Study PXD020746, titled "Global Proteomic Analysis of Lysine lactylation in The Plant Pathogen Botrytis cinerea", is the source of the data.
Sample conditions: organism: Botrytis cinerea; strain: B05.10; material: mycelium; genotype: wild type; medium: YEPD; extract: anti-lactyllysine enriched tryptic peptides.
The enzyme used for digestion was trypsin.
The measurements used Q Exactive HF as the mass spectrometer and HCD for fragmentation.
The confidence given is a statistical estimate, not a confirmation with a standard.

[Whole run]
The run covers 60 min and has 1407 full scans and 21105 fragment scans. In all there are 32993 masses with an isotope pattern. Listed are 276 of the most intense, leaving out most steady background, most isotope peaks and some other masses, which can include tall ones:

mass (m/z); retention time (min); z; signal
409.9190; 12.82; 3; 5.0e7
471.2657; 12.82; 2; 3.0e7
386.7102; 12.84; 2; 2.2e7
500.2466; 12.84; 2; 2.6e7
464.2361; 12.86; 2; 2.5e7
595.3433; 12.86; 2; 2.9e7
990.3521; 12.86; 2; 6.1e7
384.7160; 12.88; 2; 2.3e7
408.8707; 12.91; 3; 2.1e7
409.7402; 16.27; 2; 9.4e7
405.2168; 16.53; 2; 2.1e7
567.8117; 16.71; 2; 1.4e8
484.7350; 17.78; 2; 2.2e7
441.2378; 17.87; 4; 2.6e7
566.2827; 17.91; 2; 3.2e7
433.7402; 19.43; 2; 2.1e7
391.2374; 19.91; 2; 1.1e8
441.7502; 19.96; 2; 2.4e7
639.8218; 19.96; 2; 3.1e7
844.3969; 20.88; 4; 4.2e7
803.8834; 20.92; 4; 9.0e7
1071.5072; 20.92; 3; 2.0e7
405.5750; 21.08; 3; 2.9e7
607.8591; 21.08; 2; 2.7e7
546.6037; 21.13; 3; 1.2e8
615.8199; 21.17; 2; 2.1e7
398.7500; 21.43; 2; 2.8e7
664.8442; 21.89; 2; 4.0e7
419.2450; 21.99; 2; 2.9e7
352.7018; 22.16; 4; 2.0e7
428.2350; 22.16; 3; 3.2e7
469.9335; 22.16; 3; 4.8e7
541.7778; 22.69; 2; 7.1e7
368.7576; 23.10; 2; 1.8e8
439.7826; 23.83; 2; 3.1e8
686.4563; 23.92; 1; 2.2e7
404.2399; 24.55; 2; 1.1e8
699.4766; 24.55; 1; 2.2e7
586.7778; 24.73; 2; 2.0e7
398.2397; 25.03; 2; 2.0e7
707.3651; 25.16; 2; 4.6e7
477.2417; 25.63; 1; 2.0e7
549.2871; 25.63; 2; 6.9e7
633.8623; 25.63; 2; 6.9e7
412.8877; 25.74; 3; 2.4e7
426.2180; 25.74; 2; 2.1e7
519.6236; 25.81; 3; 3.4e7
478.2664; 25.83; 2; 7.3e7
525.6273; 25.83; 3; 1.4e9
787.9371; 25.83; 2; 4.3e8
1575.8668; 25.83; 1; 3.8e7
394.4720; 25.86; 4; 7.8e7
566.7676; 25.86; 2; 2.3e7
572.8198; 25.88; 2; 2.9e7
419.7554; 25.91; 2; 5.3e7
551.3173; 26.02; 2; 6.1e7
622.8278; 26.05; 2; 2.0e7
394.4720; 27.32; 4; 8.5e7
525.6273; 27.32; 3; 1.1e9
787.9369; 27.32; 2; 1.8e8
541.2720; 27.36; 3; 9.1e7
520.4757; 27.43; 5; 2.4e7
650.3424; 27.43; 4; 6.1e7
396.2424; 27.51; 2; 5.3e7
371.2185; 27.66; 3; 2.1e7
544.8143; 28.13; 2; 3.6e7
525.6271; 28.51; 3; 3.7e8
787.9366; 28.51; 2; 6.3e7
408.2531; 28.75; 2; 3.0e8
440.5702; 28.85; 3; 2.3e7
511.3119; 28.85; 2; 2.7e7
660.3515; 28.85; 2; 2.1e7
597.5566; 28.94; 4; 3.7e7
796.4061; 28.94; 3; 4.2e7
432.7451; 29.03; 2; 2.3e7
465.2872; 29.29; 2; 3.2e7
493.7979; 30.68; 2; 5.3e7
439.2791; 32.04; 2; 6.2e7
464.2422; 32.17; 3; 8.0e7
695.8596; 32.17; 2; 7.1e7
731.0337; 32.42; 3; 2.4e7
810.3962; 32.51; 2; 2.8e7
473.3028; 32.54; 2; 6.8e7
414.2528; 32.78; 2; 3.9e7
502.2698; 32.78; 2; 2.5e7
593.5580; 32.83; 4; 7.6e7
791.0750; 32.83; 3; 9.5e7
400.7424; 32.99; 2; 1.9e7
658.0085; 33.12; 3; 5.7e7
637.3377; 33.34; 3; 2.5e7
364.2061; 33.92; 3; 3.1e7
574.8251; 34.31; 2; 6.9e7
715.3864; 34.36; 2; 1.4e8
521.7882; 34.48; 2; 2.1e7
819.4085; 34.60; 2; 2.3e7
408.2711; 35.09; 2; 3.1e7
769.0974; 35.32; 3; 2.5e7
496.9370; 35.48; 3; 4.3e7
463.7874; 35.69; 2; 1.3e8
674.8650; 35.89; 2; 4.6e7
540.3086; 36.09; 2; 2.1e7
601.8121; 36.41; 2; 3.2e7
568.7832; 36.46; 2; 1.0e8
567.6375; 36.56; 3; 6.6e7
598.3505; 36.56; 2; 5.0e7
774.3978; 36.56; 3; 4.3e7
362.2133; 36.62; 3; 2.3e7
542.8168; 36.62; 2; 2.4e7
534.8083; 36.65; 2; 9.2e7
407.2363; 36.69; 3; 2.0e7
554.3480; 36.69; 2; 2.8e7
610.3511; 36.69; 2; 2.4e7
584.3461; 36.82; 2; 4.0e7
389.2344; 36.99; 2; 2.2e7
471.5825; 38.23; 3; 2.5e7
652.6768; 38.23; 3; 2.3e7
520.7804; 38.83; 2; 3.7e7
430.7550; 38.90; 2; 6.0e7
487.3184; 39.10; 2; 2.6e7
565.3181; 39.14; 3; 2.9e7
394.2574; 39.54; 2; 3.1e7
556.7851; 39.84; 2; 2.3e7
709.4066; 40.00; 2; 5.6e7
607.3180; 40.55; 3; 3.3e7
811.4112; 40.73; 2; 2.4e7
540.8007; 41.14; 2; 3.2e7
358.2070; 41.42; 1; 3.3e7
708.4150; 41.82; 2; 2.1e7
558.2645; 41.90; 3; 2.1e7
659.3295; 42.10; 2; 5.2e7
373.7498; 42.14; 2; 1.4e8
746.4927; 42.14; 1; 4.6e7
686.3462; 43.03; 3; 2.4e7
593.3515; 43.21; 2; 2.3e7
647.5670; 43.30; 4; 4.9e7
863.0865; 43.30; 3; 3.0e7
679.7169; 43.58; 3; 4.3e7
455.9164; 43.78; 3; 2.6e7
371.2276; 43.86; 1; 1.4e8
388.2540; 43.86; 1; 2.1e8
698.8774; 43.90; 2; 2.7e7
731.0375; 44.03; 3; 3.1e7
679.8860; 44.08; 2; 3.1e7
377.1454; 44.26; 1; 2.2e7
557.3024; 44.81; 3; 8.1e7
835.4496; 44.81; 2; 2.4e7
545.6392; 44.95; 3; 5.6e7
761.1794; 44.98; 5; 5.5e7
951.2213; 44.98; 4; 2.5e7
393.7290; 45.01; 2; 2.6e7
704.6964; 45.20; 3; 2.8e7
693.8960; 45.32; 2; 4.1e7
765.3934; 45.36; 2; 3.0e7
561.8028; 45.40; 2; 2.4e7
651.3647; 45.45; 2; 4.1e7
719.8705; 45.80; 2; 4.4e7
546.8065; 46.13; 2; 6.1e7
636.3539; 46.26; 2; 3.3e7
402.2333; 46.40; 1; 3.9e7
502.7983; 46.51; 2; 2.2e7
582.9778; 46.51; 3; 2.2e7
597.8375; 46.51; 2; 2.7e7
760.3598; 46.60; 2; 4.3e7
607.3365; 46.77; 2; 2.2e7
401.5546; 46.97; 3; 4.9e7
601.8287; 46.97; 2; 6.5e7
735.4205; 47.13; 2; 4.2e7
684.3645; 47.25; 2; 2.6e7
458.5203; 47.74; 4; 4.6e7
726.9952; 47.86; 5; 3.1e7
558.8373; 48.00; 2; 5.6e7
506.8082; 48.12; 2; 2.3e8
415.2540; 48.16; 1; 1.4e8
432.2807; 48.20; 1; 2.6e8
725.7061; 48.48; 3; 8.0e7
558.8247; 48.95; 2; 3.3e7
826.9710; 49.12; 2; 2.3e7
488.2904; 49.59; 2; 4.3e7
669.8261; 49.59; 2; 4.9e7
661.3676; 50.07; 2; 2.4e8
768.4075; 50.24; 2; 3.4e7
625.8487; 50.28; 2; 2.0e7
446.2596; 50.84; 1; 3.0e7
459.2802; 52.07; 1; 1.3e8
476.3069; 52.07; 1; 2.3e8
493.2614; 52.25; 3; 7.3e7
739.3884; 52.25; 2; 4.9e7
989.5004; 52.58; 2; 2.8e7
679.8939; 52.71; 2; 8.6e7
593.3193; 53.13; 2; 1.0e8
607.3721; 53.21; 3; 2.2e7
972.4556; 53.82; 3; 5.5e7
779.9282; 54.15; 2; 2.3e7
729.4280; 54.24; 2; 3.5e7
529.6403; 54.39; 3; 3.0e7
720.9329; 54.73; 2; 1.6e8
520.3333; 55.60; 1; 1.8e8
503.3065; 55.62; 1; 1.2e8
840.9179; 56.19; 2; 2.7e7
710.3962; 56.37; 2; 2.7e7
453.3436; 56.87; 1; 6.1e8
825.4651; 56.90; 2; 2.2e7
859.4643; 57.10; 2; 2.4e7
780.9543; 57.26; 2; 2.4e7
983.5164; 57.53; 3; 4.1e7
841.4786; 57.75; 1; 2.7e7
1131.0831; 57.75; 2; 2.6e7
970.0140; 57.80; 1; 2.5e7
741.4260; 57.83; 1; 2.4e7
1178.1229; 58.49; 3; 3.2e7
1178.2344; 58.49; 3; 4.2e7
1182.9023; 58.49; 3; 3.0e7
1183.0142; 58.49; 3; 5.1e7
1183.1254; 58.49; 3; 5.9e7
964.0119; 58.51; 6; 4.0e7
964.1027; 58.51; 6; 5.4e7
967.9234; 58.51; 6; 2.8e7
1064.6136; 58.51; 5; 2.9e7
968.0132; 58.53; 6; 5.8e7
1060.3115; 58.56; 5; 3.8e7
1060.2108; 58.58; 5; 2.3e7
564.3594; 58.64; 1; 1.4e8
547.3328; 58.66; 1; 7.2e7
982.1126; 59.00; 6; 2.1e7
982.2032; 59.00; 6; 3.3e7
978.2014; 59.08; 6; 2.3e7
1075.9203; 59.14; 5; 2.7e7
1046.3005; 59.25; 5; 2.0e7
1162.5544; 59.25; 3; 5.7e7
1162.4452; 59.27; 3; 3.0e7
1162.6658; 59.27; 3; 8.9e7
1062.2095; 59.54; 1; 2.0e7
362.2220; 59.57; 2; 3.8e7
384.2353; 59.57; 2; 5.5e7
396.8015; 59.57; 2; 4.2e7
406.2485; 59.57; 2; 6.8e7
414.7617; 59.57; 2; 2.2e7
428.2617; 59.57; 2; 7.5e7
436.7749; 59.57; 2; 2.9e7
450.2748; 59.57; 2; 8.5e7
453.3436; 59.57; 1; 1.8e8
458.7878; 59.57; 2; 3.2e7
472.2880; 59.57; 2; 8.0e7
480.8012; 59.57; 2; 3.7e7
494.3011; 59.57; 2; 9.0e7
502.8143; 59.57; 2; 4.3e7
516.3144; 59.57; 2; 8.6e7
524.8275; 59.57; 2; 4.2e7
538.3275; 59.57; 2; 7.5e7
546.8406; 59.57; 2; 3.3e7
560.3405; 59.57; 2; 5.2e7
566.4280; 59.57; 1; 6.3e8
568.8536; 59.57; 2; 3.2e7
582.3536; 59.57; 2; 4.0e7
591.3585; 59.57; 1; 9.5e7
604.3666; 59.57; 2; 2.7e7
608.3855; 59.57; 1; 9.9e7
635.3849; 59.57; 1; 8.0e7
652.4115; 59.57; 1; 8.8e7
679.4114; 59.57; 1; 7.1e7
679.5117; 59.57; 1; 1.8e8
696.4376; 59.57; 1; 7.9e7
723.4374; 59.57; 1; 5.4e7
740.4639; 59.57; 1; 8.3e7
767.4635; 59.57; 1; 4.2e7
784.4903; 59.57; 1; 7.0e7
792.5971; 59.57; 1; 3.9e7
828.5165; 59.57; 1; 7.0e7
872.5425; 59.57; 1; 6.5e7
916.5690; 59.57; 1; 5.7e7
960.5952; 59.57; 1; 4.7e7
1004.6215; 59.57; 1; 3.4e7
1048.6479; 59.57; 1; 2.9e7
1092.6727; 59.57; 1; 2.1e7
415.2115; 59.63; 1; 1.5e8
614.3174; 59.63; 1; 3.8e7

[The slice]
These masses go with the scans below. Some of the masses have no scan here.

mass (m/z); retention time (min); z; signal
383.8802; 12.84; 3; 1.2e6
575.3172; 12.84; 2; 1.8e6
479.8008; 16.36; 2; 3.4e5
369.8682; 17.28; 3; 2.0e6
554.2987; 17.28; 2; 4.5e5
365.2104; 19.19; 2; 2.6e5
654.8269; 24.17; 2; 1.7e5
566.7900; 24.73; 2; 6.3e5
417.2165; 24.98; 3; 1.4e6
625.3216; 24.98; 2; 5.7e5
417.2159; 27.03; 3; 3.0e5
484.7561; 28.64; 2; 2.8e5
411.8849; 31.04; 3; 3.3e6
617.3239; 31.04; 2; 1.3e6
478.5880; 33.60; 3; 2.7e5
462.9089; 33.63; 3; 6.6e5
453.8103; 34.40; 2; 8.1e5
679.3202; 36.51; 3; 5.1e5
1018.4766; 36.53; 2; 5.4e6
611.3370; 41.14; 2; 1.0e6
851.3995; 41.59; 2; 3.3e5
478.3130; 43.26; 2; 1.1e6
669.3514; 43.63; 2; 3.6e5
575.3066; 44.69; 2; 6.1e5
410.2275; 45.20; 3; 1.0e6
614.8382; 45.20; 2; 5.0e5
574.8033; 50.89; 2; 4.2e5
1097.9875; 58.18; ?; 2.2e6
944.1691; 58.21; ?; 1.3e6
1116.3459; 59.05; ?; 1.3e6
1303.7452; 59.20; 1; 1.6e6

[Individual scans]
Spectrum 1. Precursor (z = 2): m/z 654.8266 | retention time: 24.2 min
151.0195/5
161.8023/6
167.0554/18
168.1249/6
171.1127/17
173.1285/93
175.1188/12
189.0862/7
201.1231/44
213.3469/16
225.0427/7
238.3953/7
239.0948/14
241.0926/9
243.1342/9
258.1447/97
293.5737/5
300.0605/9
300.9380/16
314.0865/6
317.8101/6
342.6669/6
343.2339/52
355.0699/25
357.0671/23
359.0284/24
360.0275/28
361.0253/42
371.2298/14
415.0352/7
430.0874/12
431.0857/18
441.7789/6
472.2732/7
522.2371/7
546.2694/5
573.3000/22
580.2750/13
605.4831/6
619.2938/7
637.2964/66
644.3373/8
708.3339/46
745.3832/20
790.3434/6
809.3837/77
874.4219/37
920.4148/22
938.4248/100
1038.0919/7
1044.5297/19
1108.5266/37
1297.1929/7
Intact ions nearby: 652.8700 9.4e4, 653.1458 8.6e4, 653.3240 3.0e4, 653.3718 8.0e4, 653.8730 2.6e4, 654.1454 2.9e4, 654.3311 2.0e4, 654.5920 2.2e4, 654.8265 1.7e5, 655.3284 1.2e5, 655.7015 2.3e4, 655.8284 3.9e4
Interpretation: SLGIETAGGQM(ox)TK (secure)
What each peak is:
- 171.1127: int(LG)
- 173.1285: a2
- 201.1231: b2
- 243.1342: int(IE)
- 258.1447: b3
- 343.2339: a4
- 371.2298: b4
- 573.3000: y6-CH4SO
- 580.2750: y5
- 637.2964: y6
- 644.3373: y7-CH4SO
- 708.3339: y7
- 745.3832: y8-CH4SO
- 809.3837: y8
- 874.4219: y9-CH4SO
- 920.4148: y9-H2O
- 938.4248: y9
- 1044.5297: y11-CH4SO
- 1108.5266: y11

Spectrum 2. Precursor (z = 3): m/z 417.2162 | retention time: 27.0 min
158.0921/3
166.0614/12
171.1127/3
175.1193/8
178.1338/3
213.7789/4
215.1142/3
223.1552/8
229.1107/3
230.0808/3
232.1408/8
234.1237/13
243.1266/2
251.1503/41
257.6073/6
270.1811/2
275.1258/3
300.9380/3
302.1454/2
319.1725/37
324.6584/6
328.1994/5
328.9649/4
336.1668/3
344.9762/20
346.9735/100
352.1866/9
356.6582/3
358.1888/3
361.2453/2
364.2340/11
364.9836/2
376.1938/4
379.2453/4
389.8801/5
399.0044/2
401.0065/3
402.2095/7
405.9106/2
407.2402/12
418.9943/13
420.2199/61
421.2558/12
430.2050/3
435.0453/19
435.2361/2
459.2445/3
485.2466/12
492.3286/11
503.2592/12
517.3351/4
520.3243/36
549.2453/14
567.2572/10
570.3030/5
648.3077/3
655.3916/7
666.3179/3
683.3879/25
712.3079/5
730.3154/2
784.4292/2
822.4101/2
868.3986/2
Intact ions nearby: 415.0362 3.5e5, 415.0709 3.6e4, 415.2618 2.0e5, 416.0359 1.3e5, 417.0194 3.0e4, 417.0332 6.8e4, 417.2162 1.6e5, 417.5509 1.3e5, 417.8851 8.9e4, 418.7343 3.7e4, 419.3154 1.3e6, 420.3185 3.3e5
Interpretation: IHLGVYM(ox)TSGR (secure)
What each peak is:
- 158.0921: y1-NH3
- 171.1127: int(LG)
- 175.1193: y1
- 215.1142: y2-NH3
- 223.1552: a2
- 232.1408: y2
- 251.1503: b2
- 270.1811: int(LGV)
- 275.1258: y5-H2O++
- 302.1454: y3-NH3
- 319.1725: y3
- 356.6582: y6-H2O++
- 364.2340: b3
- 402.2095: y4-H2O
- 407.2402: int(HLGV)
- 420.2199: y4
- 421.2558: b4
- 492.3286: a5
- 503.2592: y5-CH4SO
- 520.3243: b5
- 549.2453: y5-H2O
- 567.2572: y5
- 655.3916: a6
- 666.3179: y6-CH4SO
- 683.3879: b6
- 712.3079: y6-H2O
- 730.3154: y6
- 822.4101: y8-CH4SO
- 868.3986: y8-H2O

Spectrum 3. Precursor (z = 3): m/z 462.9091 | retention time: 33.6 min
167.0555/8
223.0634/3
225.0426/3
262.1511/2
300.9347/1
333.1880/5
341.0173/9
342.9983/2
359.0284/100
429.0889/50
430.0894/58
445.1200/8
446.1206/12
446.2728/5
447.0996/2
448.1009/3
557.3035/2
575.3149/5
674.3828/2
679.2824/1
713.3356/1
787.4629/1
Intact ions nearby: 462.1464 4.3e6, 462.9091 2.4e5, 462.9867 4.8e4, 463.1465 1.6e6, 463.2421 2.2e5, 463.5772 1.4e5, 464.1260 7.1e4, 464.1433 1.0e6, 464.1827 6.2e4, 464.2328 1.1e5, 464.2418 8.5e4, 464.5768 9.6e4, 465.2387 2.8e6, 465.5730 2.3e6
Interpretation: NGGSHFLVEIASR (probable)
What each peak is:
- 262.1511: y2
- 333.1880: y3
- 446.2728: y4
- 557.3035: y5-H2O
- 575.3149: y5
- 674.3828: y6
- 713.3356: b7
- 787.4629: y7

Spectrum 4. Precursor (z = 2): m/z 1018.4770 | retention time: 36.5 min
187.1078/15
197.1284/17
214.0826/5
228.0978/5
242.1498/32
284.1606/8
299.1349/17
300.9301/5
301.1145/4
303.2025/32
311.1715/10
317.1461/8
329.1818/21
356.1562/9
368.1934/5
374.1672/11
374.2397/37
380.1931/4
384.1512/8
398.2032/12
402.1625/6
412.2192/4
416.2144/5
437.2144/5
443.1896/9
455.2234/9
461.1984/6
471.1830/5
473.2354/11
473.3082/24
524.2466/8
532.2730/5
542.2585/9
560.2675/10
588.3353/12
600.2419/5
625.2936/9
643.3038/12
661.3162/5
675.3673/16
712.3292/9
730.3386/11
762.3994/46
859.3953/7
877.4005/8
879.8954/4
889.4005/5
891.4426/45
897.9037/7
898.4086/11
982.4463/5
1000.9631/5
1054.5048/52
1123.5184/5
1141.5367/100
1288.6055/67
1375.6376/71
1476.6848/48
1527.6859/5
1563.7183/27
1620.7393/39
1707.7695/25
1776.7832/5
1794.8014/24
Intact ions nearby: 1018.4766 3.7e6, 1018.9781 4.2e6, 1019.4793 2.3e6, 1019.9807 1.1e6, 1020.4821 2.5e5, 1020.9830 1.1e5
Interpretation: AAVSSGSTSFSYESSDVAGVK (secure)
What each peak is:
- 187.1078: int(VS)
- 242.1498: b3
- 303.2025: y3
- 311.1715: b4-H2O
- 329.1818: b4
- 374.2397: y4
- 398.2032: b5-H2O
- 416.2144: b5
- 455.2234: b6-H2O
- 473.2354: b6
- 473.3082: y5
- 532.2730: a7
- 542.2585: b7-H2O
- 560.2675: b7
- 588.3353: y6
- 643.3038: b8-H2O
- 661.3162: b8
- 675.3673: y7
- 730.3386: b9-H2O
- 762.3994: y8
- 877.4005: b10-H2O
- 891.4426: y9
- 897.9037: y18++
- 898.4086: y18++ isotope
- 982.4463: b11
- 1054.5048: y10
- 1123.5184: y11-H2O
- 1141.5367: y11
- 1288.6055: y12
- 1375.6376: y13
- 1476.6848: y14
- 1563.7183: y15
- 1620.7393: y16
- 1707.7695: y17
- 1776.7832: y18-H2O
- 1794.8014: y18

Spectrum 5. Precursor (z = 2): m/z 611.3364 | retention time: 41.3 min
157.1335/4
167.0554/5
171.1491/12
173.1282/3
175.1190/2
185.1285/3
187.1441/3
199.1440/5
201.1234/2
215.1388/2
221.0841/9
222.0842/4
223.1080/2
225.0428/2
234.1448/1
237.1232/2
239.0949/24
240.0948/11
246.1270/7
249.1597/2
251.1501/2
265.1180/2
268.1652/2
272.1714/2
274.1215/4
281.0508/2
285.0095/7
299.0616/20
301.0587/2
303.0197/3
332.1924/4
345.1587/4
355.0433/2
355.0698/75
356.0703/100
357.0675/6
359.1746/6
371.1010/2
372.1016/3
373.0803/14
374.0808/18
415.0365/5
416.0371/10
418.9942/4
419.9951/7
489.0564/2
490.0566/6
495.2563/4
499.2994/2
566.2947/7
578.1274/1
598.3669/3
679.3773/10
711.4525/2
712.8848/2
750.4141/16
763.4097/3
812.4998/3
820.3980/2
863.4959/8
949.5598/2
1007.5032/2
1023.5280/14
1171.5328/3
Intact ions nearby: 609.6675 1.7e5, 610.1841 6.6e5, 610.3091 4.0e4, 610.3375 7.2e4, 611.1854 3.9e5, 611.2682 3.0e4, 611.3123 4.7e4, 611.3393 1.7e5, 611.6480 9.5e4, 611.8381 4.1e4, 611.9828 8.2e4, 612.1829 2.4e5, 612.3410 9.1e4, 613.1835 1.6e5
Interpretation: VVC(cam)LALAYGGAK (secure)
What each peak is:
- 171.1491: a2
- 199.1440: b2
- 201.1234: y2-NH3
- 332.1924: y4
- 359.1746: b3
- 495.2563: y5
- 566.2947: y6
- 679.3773: y7
- 750.4141: y8
- 863.4959: y9
- 1023.5280: y10

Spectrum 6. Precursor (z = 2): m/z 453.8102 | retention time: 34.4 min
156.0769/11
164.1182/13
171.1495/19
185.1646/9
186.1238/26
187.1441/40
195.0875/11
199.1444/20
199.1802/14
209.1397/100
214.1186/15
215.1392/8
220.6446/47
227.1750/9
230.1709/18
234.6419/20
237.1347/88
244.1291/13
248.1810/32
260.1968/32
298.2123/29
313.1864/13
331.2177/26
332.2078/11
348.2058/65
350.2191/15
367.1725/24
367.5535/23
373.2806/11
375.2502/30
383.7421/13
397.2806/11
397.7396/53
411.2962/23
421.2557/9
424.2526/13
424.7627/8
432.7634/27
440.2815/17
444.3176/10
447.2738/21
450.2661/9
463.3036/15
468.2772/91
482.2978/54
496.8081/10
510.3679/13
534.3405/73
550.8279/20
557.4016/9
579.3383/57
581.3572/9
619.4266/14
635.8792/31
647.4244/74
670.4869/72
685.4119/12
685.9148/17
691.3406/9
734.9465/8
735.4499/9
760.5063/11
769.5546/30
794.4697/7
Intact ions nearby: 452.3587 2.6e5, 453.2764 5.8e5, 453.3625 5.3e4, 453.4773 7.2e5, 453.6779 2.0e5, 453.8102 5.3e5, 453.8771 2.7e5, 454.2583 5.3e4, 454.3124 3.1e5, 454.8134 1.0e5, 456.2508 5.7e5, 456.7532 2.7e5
Interpretation: HVLIALIK (secure)
What each peak is:
- 209.1397: a2
- 237.1347: b2
- 260.1968: y2
- 298.2123: int(LIA)
- 332.2078: b3-H2O
- 350.2191: b3
- 373.2806: y3
- 397.2806: int(VLIA)
- 411.2962: int(LIAL)
- 444.3176: y4
- 463.3036: b4
- 534.3405: b5
- 557.4016: y5
- 619.4266: a6
- 647.4244: b6
- 670.4869: y6
- 760.5063: b7
- 769.5546: y7

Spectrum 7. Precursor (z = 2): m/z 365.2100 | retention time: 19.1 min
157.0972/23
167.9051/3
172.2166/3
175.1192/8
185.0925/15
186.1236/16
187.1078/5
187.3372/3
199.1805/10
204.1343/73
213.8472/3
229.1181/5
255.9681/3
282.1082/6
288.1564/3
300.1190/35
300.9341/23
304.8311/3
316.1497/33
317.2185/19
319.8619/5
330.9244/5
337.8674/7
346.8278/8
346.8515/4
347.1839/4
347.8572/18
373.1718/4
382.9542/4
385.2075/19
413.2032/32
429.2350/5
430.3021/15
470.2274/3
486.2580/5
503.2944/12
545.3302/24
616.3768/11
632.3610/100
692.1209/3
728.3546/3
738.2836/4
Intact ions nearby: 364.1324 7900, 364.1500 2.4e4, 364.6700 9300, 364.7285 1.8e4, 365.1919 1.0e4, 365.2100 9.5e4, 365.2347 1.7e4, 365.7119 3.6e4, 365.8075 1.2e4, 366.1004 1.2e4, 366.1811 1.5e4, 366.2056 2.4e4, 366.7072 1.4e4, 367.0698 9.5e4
Interpretation: PSDLIGK (probable)
What each peak is:
- 157.0972: a2
- 185.0925: b2
- 186.1236: y2-H2O
- 187.1078: y2-NH3
- 204.1343: y2
- 229.1181: int(DL)
- 282.1082: b3-H2O
- 300.1190: b3
- 316.1497: int(SDL)
- 317.2185: y3
- 385.2075: a4
- 413.2032: b4
- 429.2350: int(SDLI)
- 430.3021: y4
- 545.3302: y5
- 632.3610: y6

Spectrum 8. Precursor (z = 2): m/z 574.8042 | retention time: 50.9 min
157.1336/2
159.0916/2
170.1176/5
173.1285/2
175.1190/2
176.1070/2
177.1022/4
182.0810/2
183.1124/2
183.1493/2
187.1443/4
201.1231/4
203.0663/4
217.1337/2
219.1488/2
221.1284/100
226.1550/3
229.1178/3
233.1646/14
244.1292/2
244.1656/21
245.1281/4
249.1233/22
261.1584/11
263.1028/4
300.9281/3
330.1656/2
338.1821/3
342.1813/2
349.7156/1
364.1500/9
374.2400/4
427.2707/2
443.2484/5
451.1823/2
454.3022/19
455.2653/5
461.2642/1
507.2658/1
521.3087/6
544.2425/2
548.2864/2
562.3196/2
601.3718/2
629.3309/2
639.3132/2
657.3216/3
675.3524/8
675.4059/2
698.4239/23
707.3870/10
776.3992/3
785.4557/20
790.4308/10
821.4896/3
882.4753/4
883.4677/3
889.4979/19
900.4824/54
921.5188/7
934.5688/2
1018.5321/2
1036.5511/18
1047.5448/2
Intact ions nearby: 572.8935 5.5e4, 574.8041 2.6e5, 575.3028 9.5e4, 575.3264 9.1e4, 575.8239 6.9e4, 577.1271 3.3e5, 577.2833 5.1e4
Interpretation: TFDSPFPLPK (secure)
What each peak is:
- 203.0663: int(DS)
- 217.1337: int(PF-CO)
- 221.1284: a2
- 226.1550: y2-H2O
- 244.1656: y2
- 245.1281: int(PF)
- 249.1233: b2
- 263.1028: int(FD)
- 342.1813: int(PFP)
- 349.7156: y6++
- 364.1500: b3
- 451.1823: b4
- 454.3022: y4
- 455.2653: int(PFPL)
- 601.3718: y5
- 698.4239: y6
- 785.4557: y7
- 882.4753: y8-H2O
- 900.4824: y8
- 1047.5448: y9
Apparently also in the isolation window: TIVLHSVAILPAFQGR, 3+, precursor 574.67. Ions: y1 175.1190, y4 507.2658, y6 675.3524, b8 821.4896, b9 934.5688

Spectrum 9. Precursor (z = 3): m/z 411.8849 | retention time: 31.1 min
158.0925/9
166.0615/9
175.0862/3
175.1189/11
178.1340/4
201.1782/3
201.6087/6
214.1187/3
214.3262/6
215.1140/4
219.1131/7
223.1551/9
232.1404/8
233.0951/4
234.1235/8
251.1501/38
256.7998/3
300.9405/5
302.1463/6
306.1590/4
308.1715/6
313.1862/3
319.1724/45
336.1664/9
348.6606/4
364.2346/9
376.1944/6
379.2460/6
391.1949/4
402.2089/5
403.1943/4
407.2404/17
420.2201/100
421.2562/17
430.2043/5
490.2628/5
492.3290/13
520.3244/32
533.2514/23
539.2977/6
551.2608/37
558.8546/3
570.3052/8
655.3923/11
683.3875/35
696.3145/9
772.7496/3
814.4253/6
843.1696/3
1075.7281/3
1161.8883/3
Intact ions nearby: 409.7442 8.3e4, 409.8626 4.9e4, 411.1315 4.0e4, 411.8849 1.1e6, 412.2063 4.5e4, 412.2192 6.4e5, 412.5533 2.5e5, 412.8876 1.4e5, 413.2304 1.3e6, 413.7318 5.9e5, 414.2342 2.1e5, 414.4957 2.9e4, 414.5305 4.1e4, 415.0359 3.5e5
Against scan 2, the neutral mass is about 15.99 Da lighter. Shared peaks include that scan's b3, b4, b5, b6, y1, y2, y3 and y4. Moved by the same mass: that scan's y5 to 551.2608.
Interpretation: IHLGVYMTSGR (secure)
What each peak is:
- 158.0925: y1-NH3
- 175.1189: y1
- 201.6087: y4-H2O++
- 215.1140: y2-NH3
- 223.1551: a2
- 232.1404: y2
- 233.0951: int(MT)
- 251.1501: b2
- 302.1463: y3-NH3
- 308.1715: int(HLG)
- 319.1724: y3
- 348.6606: y6-H2O++
- 364.2346: b3
- 402.2089: y4-H2O
- 403.1943: y4-NH3
- 407.2404: int(HLGV)
- 420.2201: y4
- 421.2562: b4
- 492.3290: a5
- 520.3244: b5
- 533.2514: y5-H2O
- 551.2608: y5
- 655.3923: a6
- 683.3875: b6
- 696.3145: y6-H2O
- 814.4253: b7

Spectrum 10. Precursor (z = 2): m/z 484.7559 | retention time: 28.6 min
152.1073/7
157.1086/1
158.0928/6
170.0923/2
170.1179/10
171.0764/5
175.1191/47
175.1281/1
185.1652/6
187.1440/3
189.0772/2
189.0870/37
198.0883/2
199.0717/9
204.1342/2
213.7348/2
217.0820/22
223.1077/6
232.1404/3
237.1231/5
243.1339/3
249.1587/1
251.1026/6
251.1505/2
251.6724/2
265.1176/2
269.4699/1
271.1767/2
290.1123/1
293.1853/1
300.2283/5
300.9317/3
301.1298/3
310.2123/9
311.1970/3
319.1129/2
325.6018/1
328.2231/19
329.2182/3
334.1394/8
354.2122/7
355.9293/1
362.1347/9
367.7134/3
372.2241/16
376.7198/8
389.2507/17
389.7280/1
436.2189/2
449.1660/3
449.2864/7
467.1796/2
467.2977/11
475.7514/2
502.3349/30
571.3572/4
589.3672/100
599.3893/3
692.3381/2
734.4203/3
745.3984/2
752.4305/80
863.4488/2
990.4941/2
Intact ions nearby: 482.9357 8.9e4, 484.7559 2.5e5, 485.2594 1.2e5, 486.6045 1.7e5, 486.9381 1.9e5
Interpretation: DTYSIK(hib)R (probable)
What each peak is:
- 157.1086: y1-H2O
- 158.0928: y1-NH3
- 175.1191: y1
- 189.0870: a2
- 199.0717: b2-H2O
- 217.0820: b2
- 223.1077: int(YS-CO)
- 237.1231: int(TY-CO)
- 251.1026: int(YS)
- 265.1176: int(TY)
- 300.2283: int(IK(hib)-CO)
- 328.2231: int(IK(hib))
- 362.1347: b3-H2O
- 367.7134: y5-H2O++
- 372.2241: y2-NH3
- 376.7198: y5++
- 389.2507: y2
- 449.1660: b4-H2O
- 467.1796: b4
- 475.7514: parent-H2O++
- 502.3349: y3
- 571.3572: y4-H2O
- 589.3672: y4
- 734.4203: y5-H2O
- 752.4305: y5

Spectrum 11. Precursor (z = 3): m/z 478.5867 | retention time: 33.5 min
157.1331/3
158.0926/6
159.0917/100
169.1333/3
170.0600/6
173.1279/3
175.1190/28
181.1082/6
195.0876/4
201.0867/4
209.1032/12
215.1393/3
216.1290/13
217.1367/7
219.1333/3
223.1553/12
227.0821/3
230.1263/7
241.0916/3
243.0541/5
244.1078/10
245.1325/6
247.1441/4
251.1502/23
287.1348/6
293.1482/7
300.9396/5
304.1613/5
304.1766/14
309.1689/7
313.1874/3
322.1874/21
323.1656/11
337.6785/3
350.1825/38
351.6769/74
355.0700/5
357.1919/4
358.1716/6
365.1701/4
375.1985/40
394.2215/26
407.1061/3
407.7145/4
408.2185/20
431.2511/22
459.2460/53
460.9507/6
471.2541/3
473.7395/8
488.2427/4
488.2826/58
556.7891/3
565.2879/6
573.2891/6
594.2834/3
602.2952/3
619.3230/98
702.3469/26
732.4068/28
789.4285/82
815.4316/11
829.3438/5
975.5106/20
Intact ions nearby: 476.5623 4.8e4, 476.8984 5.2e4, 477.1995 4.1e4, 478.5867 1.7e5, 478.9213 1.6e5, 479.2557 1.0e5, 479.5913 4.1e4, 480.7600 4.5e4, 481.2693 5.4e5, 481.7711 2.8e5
Interpretation: HLAHWGIMLAER (secure)
What each peak is:
- 158.0926: y1-NH3
- 159.0917: immonium W
- 175.1190: y1
- 181.1082: int(AH-CO)
- 201.0867: int(AE)
- 209.1032: int(AH)
- 217.1367: int(IM-CO)
- 223.1553: a2
- 230.1263: b4++
- 244.1078: int(WG)
- 245.1325: int(IM)
- 251.1502: b2
- 287.1348: y2-NH3
- 304.1613: y2
- 304.1766: b3-H2O
- 322.1874: b3
- 323.1656: b5++
- 351.6769: b6++
- 357.1919: y3-H2O
- 358.1716: y3-NH3
- 375.1985: y3
- 408.2185: b7++
- 431.2511: a4
- 459.2460: b4
- 471.2541: y4-NH3
- 473.7395: b8++
- 488.2826: y4
- 556.7891: y9++
- 602.2952: y5-NH3
- 619.3230: y5
- 702.3469: b6
- 732.4068: y6
- 789.4285: y7
- 815.4316: b7
- 975.5106: y8

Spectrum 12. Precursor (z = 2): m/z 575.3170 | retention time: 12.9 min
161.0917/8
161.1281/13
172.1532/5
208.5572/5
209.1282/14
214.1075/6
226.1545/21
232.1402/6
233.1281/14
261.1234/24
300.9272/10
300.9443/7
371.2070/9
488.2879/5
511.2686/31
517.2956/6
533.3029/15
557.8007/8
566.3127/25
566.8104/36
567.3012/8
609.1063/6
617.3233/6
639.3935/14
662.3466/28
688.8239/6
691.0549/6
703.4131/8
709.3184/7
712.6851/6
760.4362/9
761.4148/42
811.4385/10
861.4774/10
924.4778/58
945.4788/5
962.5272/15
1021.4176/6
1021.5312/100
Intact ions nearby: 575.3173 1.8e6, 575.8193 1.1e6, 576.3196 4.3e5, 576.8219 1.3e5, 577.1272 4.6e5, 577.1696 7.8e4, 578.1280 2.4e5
Interpretation: KPYVESK(hib)GR (probable)
What each peak is:
- 209.1282: b2-NH3
- 226.1545: b2
- 232.1402: y2
- 233.1281: int(PY-CO)
- 261.1234: int(PY)
- 371.2070: b3-H2O
- 488.2879: b4
- 511.2686: y8++
- 533.3029: y4
- 566.3127: parent-H2O++
- 617.3233: b5
- 662.3466: y5
- 761.4148: y6
- 924.4778: y7
- 1021.5312: y8

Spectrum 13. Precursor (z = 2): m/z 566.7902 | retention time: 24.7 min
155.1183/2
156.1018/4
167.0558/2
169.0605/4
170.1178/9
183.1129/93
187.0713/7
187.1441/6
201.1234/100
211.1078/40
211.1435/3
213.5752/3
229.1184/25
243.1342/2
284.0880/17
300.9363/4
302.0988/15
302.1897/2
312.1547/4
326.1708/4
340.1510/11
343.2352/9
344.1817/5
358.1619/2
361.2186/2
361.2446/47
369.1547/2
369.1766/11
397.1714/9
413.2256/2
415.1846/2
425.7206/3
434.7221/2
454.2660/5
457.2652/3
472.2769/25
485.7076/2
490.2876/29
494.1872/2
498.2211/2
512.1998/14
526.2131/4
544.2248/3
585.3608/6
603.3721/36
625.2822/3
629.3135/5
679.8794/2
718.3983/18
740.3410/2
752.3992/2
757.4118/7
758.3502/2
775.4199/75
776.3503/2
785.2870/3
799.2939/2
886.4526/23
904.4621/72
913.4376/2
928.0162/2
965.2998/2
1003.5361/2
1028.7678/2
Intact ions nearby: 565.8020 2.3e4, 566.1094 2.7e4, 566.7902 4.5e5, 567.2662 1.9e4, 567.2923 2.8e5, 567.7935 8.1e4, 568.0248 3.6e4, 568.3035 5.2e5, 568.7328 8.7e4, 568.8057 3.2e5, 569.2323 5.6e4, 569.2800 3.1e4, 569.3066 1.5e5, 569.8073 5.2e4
Interpretation: EVEGDLEK(hib)K (probable) or EVEGDLEKK(hib) (outside chance)
What each peak is (top candidate):
- 169.0605: int(EG-H2O)
- 187.0713: int(EG)
- 201.1234: a2
- 211.1078: b2-H2O
- 229.1184: b2
- 243.1342: int(LE)
- 284.0880: int(EGD-H2O)
- 302.0988: int(EGD)
- 302.1897: y4++
- 326.1708: int(EK(hib)-H2O)
- 340.1510: b3-H2O
- 343.2352: y2-H2O
- 344.1817: int(EK(hib))
- 358.1619: b3
- 361.2446: y2
- 397.1714: b4-H2O
- 415.1846: b4
- 457.2652: int(LEK(hib))
- 472.2769: y3-H2O
- 490.2876: y3
- 512.1998: b5-H2O
- 585.3608: y4-H2O
- 603.3721: y4
- 625.2822: b6-H2O
- 718.3983: y5
- 757.4118: y6-H2O
- 775.4199: y6
- 886.4526: y7-H2O
- 904.4621: y7
- 1003.5361: y8

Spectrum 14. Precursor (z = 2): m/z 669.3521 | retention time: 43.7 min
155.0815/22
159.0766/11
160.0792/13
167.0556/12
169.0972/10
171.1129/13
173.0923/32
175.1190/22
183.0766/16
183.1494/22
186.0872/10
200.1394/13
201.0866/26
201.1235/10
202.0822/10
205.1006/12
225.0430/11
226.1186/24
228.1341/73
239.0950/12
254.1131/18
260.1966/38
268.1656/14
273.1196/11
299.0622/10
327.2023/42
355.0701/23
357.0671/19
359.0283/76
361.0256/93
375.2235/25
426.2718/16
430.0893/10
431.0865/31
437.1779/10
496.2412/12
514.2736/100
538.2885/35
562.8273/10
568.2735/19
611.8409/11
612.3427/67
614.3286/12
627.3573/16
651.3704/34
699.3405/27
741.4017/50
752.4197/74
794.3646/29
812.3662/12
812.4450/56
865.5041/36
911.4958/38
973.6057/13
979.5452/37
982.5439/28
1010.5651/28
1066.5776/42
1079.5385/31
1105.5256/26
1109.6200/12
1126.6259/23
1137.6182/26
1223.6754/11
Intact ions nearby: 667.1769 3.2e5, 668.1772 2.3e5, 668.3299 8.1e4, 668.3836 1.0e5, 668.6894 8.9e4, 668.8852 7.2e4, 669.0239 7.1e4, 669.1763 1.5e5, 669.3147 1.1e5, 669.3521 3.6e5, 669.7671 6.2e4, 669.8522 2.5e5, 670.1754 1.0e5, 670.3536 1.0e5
Interpretation: EAASNLTLYDLK (secure)
What each peak is:
- 173.0923: a2
- 183.0766: b2-H2O
- 201.0866: b2
- 254.1131: b3-H2O
- 260.1966: y2
- 273.1196: int(ASN)
- 375.2235: y3
- 538.2885: y4
- 568.2735: b6-H2O
- 651.3704: y5
- 752.4197: y6
- 865.5041: y7
- 979.5452: y8
- 1066.5776: y9
- 1137.6182: y10

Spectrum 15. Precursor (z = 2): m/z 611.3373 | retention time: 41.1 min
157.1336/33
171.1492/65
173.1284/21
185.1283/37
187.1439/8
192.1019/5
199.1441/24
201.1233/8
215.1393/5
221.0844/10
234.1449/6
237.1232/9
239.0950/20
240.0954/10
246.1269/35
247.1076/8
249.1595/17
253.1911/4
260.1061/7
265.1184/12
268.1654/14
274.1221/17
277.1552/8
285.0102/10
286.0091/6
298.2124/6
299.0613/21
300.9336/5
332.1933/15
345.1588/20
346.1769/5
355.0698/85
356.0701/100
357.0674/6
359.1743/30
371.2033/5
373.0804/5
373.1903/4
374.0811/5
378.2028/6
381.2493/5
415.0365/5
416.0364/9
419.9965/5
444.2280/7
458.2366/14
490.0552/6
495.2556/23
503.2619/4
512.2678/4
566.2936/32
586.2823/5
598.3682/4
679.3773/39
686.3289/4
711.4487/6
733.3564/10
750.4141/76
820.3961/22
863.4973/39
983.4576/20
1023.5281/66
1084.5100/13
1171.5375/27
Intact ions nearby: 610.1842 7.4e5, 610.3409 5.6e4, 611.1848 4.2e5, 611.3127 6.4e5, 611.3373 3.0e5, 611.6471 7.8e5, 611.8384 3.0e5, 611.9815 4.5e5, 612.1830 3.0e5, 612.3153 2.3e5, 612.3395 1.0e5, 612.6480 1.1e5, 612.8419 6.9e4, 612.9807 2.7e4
Same precursor as scan 5 and at about the same time. Recurring here: that scan's b3, y4, y5, y6, y7, y8, y9 and y10.
Interpretation: VVC(cam)LALAYGGAK (secure)
What each peak is:
- 171.1492: a2
- 199.1441: b2
- 201.1233: y2-NH3
- 298.2124: int(LAL)
- 332.1933: y4
- 345.1588: int(C(cam)LA)
- 359.1743: b3
- 373.1903: int(VC(cam)L)
- 444.2280: int(VC(cam)LA)
- 495.2556: y5
- 512.2678: y10++
- 566.2936: y6
- 679.3773: y7
- 750.4141: y8
- 863.4973: y9
- 1023.5281: y10

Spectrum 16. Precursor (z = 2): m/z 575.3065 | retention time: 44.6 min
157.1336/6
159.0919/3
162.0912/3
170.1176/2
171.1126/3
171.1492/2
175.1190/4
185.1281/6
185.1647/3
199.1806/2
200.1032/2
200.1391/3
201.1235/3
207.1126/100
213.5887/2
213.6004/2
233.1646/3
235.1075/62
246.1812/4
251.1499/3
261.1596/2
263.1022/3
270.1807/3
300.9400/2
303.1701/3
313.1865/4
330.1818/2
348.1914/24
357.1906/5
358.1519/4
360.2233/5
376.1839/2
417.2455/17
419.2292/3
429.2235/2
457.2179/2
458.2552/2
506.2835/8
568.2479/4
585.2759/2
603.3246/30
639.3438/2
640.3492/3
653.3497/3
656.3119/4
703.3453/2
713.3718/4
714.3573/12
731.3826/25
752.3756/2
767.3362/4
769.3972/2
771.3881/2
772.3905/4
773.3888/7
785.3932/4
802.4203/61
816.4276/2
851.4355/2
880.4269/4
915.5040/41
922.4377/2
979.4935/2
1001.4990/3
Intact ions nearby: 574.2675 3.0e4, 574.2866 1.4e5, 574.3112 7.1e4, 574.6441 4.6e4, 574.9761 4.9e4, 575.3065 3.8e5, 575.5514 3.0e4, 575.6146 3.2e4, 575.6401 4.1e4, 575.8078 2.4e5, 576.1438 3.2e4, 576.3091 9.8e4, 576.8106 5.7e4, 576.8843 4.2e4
Interpretation: SFLAQWGNVK (secure)
What each peak is:
- 157.1336: int(LA-CO)
- 159.0919: immonium W
- 185.1281: int(LA)
- 200.1032: int(AQ)
- 207.1126: a2
- 233.1646: int(FL-CO)
- 235.1075: b2
- 246.1812: y2
- 261.1596: int(FL)
- 313.1865: int(LAQ)
- 330.1818: b3-H2O
- 348.1914: b3
- 358.1519: int(WGN)
- 360.2233: y3
- 417.2455: y4
- 419.2292: b4
- 457.2179: int(WGNV)
- 458.2552: y8++
- 603.3246: y5
- 714.3573: y6-NH3
- 731.3826: y6
- 785.3932: y7-NH3
- 802.4203: y7
- 915.5040: y8

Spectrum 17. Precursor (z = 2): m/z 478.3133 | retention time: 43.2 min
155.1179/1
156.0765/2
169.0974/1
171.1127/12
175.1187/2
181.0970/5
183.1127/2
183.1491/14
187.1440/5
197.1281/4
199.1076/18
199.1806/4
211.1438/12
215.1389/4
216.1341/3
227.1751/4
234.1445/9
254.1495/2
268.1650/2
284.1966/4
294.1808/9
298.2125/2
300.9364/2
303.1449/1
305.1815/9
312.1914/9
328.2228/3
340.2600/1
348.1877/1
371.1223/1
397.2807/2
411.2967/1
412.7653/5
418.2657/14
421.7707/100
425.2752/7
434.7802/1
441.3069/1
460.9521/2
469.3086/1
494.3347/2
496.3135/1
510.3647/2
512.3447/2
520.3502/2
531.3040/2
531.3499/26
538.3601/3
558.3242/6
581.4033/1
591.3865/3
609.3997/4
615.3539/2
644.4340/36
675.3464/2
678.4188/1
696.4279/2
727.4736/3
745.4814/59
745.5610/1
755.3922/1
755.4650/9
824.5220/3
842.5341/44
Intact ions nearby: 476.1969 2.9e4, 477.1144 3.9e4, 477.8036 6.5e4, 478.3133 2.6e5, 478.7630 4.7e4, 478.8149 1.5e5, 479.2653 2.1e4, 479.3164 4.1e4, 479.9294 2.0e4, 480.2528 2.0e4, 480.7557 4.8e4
Interpretation: IPTILLASK (secure)
What each peak is:
- 171.1127: int(PT-CO)
- 181.0970: int(PT-H2O)
- 183.1491: a2
- 187.1440: int(TI-CO)
- 197.1281: int(TI-H2O)
- 199.1076: int(PT)
- 199.1806: int(IL-CO)
- 211.1438: b2
- 215.1389: int(TI)
- 216.1341: y2-H2O
- 227.1751: int(IL)
- 234.1445: y2
- 284.1966: a3
- 294.1808: b3-H2O
- 298.2125: int(LLA)
- 305.1815: y3
- 312.1914: b3
- 328.2228: int(TIL)
- 340.2600: int(ILL)
- 397.2807: a4
- 411.2967: int(ILLA)
- 412.7653: y8-H2O++
- 418.2657: y4
- 421.7707: y8++
- 425.2752: b4
- 441.3069: int(TILL)
- 469.3086: parent-H2O++
- 510.3647: a5
- 520.3502: b5-H2O
- 531.3499: y5
- 538.3601: b5
- 609.3997: int(PTILLA)
- 644.4340: y6
- 727.4736: y7-H2O
- 745.4814: y7
- 824.5220: y8-H2O
- 842.5341: y8

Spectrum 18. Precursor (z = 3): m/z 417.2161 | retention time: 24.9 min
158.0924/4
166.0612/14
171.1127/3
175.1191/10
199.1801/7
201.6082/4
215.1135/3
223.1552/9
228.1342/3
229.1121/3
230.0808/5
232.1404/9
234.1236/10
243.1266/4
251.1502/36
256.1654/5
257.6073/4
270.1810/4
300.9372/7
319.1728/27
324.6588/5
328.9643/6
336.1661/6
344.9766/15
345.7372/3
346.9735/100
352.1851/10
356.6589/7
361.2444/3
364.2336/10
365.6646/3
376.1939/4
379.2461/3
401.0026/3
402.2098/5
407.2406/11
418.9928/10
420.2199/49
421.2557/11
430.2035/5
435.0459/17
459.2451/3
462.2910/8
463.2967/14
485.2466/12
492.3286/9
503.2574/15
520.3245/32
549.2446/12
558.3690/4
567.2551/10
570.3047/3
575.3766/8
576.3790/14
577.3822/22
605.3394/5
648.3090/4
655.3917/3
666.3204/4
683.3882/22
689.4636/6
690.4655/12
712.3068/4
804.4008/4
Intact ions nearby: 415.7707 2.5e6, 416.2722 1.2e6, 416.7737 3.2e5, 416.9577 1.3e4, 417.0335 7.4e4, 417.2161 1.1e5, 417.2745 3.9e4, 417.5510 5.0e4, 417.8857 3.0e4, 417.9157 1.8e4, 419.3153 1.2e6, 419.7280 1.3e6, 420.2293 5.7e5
The same precursor as scan 2, but 2 min earlier. The peaks in common include scan 2's b4, b5, b6, y1, y2, y3, y4 and y5.
Interpretation: IHLGVYM(ox)TSGR (secure)
What each peak is:
- 158.0924: y1-NH3
- 175.1191: y1
- 201.6082: y4-H2O++
- 215.1135: y2-NH3
- 223.1552: a2
- 232.1404: y2
- 251.1502: b2
- 270.1810: int(LGV)
- 319.1728: y3
- 356.6589: y6-H2O++
- 364.2336: b3
- 365.6646: y6++
- 402.2098: y4-H2O
- 407.2406: int(HLGV)
- 420.2199: y4
- 421.2557: b4
- 492.3286: a5
- 503.2574: y5-CH4SO
- 520.3245: b5
- 549.2446: y5-H2O
- 567.2551: y5
- 655.3917: a6
- 666.3204: y6-CH4SO
- 683.3882: b6
- 712.3068: y6-H2O

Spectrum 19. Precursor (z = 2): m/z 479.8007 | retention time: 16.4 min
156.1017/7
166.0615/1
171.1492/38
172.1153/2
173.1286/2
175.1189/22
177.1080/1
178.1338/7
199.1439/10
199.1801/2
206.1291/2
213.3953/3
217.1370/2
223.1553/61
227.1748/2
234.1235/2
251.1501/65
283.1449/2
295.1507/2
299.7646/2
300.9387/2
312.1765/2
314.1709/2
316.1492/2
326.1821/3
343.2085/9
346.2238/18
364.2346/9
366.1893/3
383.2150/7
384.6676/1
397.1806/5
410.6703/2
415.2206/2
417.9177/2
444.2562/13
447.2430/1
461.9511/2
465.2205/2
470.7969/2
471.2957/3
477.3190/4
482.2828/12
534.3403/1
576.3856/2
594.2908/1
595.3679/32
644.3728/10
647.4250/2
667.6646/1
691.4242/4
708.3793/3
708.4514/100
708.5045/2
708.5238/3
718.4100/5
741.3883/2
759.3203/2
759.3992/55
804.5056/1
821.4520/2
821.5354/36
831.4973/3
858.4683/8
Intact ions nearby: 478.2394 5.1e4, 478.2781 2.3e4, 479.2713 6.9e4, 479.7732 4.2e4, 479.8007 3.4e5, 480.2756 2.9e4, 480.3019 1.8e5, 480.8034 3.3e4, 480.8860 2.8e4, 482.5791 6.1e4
Interpretation: HLLLVAHR (secure)
What each peak is:
- 175.1189: y1
- 199.1801: int(LL-CO)
- 223.1553: a2
- 227.1748: int(LL)
- 251.1501: b2
- 295.1507: y2-NH3
- 312.1765: y2
- 346.2238: b3-H2O
- 364.2346: b3
- 366.1893: y3-NH3
- 383.2150: y3
- 470.7969: parent-H2O++
- 477.3190: b4
- 482.2828: y4
- 576.3856: b5
- 595.3679: y5
- 647.4250: b6
- 691.4242: y6-NH3
- 708.4514: y6
- 804.5056: y7-NH3
- 821.5354: y7

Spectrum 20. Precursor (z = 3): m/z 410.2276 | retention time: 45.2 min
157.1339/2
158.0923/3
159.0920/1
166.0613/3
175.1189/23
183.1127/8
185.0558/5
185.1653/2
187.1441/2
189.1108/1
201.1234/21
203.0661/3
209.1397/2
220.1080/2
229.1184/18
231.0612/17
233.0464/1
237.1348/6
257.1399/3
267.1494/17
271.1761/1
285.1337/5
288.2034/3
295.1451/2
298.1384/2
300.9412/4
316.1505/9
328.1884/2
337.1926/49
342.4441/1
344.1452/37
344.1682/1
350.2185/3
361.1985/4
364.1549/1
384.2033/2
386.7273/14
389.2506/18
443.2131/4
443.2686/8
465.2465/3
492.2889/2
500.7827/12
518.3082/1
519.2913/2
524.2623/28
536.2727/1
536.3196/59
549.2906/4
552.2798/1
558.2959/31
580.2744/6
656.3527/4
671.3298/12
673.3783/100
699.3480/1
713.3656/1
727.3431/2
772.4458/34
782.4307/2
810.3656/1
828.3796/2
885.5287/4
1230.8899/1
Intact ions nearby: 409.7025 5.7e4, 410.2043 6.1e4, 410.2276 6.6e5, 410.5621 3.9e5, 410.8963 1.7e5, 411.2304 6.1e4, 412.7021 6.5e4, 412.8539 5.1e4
Interpretation: IDDLVHFTLR (secure)
What each peak is:
- 158.0923: y1-NH3
- 175.1189: y1
- 201.1234: a2
- 203.0661: int(DD-CO)
- 209.1397: int(VH-CO)
- 229.1184: b2
- 231.0612: int(DD)
- 237.1348: int(VH)
- 257.1399: int(HF-CO)
- 271.1761: y2-NH3
- 285.1337: int(HF)
- 288.2034: y2
- 316.1505: a3
- 328.1884: y5-H2O++
- 337.1926: y5++
- 344.1452: b3
- 350.2185: int(LVH)
- 384.2033: int(VHF)
- 386.7273: y6++
- 389.2506: y3
- 443.2131: int(DDLV)
- 443.2686: y7++
- 465.2465: int(DLVH)
- 500.7827: y8++
- 518.3082: y4-H2O
- 519.2913: y4-NH3
- 536.3196: y4
- 549.2906: y9-H2O++
- 558.2959: y9++
- 656.3527: y5-NH3
- 673.3783: y5
- 772.4458: y6
- 885.5287: y7

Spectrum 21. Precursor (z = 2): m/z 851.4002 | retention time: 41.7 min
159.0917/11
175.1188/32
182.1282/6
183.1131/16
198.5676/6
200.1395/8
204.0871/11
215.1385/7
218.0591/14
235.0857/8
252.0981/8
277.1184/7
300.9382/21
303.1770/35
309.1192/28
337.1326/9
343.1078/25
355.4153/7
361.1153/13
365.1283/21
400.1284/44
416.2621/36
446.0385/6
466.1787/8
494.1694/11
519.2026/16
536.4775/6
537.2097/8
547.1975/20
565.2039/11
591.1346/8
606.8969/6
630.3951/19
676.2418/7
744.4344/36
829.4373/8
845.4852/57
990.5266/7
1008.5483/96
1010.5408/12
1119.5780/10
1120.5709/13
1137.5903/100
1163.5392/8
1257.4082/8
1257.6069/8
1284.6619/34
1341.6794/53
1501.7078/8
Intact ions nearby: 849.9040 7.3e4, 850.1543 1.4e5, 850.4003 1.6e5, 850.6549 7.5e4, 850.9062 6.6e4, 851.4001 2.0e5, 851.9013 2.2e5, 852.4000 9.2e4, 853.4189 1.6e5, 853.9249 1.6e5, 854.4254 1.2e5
Interpretation: EAC(cam)GFEYTNK(hib)LQR (probable)
What each peak is:
- 175.1188: y1
- 218.0591: int(C(cam)G)
- 277.1184: int(FE)
- 303.1770: y2
- 343.1078: b3-H2O
- 361.1153: b3
- 365.1283: int(C(cam)GF)
- 400.1284: b4-H2O
- 416.2621: y3
- 494.1694: int(C(cam)GFE)
- 537.2097: a5
- 547.1975: b5-H2O
- 565.2039: b5
- 630.3951: y4
- 676.2418: b6-H2O
- 744.4344: y5
- 845.4852: y6
- 990.5266: y7-H2O
- 1008.5483: y7
- 1119.5780: y8-H2O
- 1120.5709: y8-NH3
- 1137.5903: y8
- 1284.6619: y9
- 1341.6794: y10
- 1501.7078: y11

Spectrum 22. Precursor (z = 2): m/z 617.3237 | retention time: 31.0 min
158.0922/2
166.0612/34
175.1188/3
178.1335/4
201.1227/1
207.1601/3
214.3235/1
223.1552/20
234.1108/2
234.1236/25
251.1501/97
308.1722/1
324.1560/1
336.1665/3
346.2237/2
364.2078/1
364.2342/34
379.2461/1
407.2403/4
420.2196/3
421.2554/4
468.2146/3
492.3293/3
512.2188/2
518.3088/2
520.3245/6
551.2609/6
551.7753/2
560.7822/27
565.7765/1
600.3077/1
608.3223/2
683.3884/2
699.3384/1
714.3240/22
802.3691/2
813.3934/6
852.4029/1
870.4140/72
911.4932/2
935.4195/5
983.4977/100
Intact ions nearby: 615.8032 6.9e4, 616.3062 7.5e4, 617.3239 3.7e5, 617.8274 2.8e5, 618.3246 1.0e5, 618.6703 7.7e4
The same neutral mass as scan 9, at another charge and at about the same time. Recurring here: scan 9's b2, b3, b4, b5, b6, y1, y4 and y5.
Interpretation: IHLGVYMTSGR (secure)
What each peak is:
- 158.0922: y1-NH3
- 175.1188: y1
- 223.1552: a2
- 251.1501: b2
- 308.1722: int(HLG)
- 346.2237: b3-H2O
- 364.2342: b3
- 407.2403: int(HLGV)
- 420.2196: y4
- 421.2554: b4
- 492.3293: a5
- 520.3245: b5
- 551.2609: y5
- 551.7753: y10-H2O++
- 560.7822: y10++
- 608.3223: parent-H2O++
- 683.3884: b6
- 714.3240: y6
- 813.3934: y7
- 852.4029: y8-H2O
- 870.4140: y8
- 983.4977: y9

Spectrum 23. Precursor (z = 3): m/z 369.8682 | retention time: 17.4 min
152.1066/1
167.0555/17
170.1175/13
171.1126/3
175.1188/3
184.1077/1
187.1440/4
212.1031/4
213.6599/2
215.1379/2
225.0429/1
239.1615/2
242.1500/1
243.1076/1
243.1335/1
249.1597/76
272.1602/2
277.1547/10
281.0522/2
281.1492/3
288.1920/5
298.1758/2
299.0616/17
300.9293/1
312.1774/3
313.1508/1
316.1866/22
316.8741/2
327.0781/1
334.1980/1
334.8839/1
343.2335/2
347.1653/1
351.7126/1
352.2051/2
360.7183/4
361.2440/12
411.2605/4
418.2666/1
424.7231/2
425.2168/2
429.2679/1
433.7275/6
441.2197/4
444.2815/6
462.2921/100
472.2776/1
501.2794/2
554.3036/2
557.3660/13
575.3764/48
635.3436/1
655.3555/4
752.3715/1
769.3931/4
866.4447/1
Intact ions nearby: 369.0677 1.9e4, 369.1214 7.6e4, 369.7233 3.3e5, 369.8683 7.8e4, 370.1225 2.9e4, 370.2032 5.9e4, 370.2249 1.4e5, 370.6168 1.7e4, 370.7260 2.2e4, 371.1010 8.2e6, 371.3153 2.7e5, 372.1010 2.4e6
Interpretation: IGAPNTLEHR (probable)
What each peak is:
- 171.1126: b2
- 175.1188: y1
- 242.1500: b3
- 312.1774: y2
- 424.7231: y7-H2O++
- 425.2168: y7-NH3++
- 433.7275: y7++
- 441.2197: y3
- 655.3555: y5
- 752.3715: y6-NH3
- 769.3931: y6
- 866.4447: y7

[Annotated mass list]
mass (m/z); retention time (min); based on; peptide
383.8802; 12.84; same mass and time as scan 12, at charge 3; KPYVESK(hib)GR
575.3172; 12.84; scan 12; KPYVESK(hib)GR
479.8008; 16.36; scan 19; HLLLVAHR
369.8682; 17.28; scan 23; IGAPNTLEHR
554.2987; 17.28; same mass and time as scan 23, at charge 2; IGAPNTLEHR
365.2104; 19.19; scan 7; PSDLIGK
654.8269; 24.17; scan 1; SLGIETAGGQM(ox)TK
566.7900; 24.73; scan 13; EVEGDLEK(hib)K (site uncertain)
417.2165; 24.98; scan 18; IHLGVYM(ox)TSGR
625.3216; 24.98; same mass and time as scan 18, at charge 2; IHLGVYM(ox)TSGR
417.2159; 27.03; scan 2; IHLGVYM(ox)TSGR
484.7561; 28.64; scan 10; DTYSIK(hib)R
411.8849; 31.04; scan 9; IHLGVYMTSGR
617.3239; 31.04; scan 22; IHLGVYMTSGR
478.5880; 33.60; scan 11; HLAHWGIMLAER
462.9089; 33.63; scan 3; NGGSHFLVEIASR
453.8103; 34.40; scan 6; HVLIALIK
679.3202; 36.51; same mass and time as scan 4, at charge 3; AAVSSGSTSFSYESSDVAGVK
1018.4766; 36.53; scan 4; AAVSSGSTSFSYESSDVAGVK
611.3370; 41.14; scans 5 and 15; VVC(cam)LALAYGGAK
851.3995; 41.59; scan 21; EAC(cam)GFEYTNK(hib)LQR
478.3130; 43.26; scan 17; IPTILLASK
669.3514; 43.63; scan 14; EAASNLTLYDLK
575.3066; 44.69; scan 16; SFLAQWGNVK
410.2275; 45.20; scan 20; IDDLVHFTLR
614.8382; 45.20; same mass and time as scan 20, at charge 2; IDDLVHFTLR
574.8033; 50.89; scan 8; TFDSPFPLPK
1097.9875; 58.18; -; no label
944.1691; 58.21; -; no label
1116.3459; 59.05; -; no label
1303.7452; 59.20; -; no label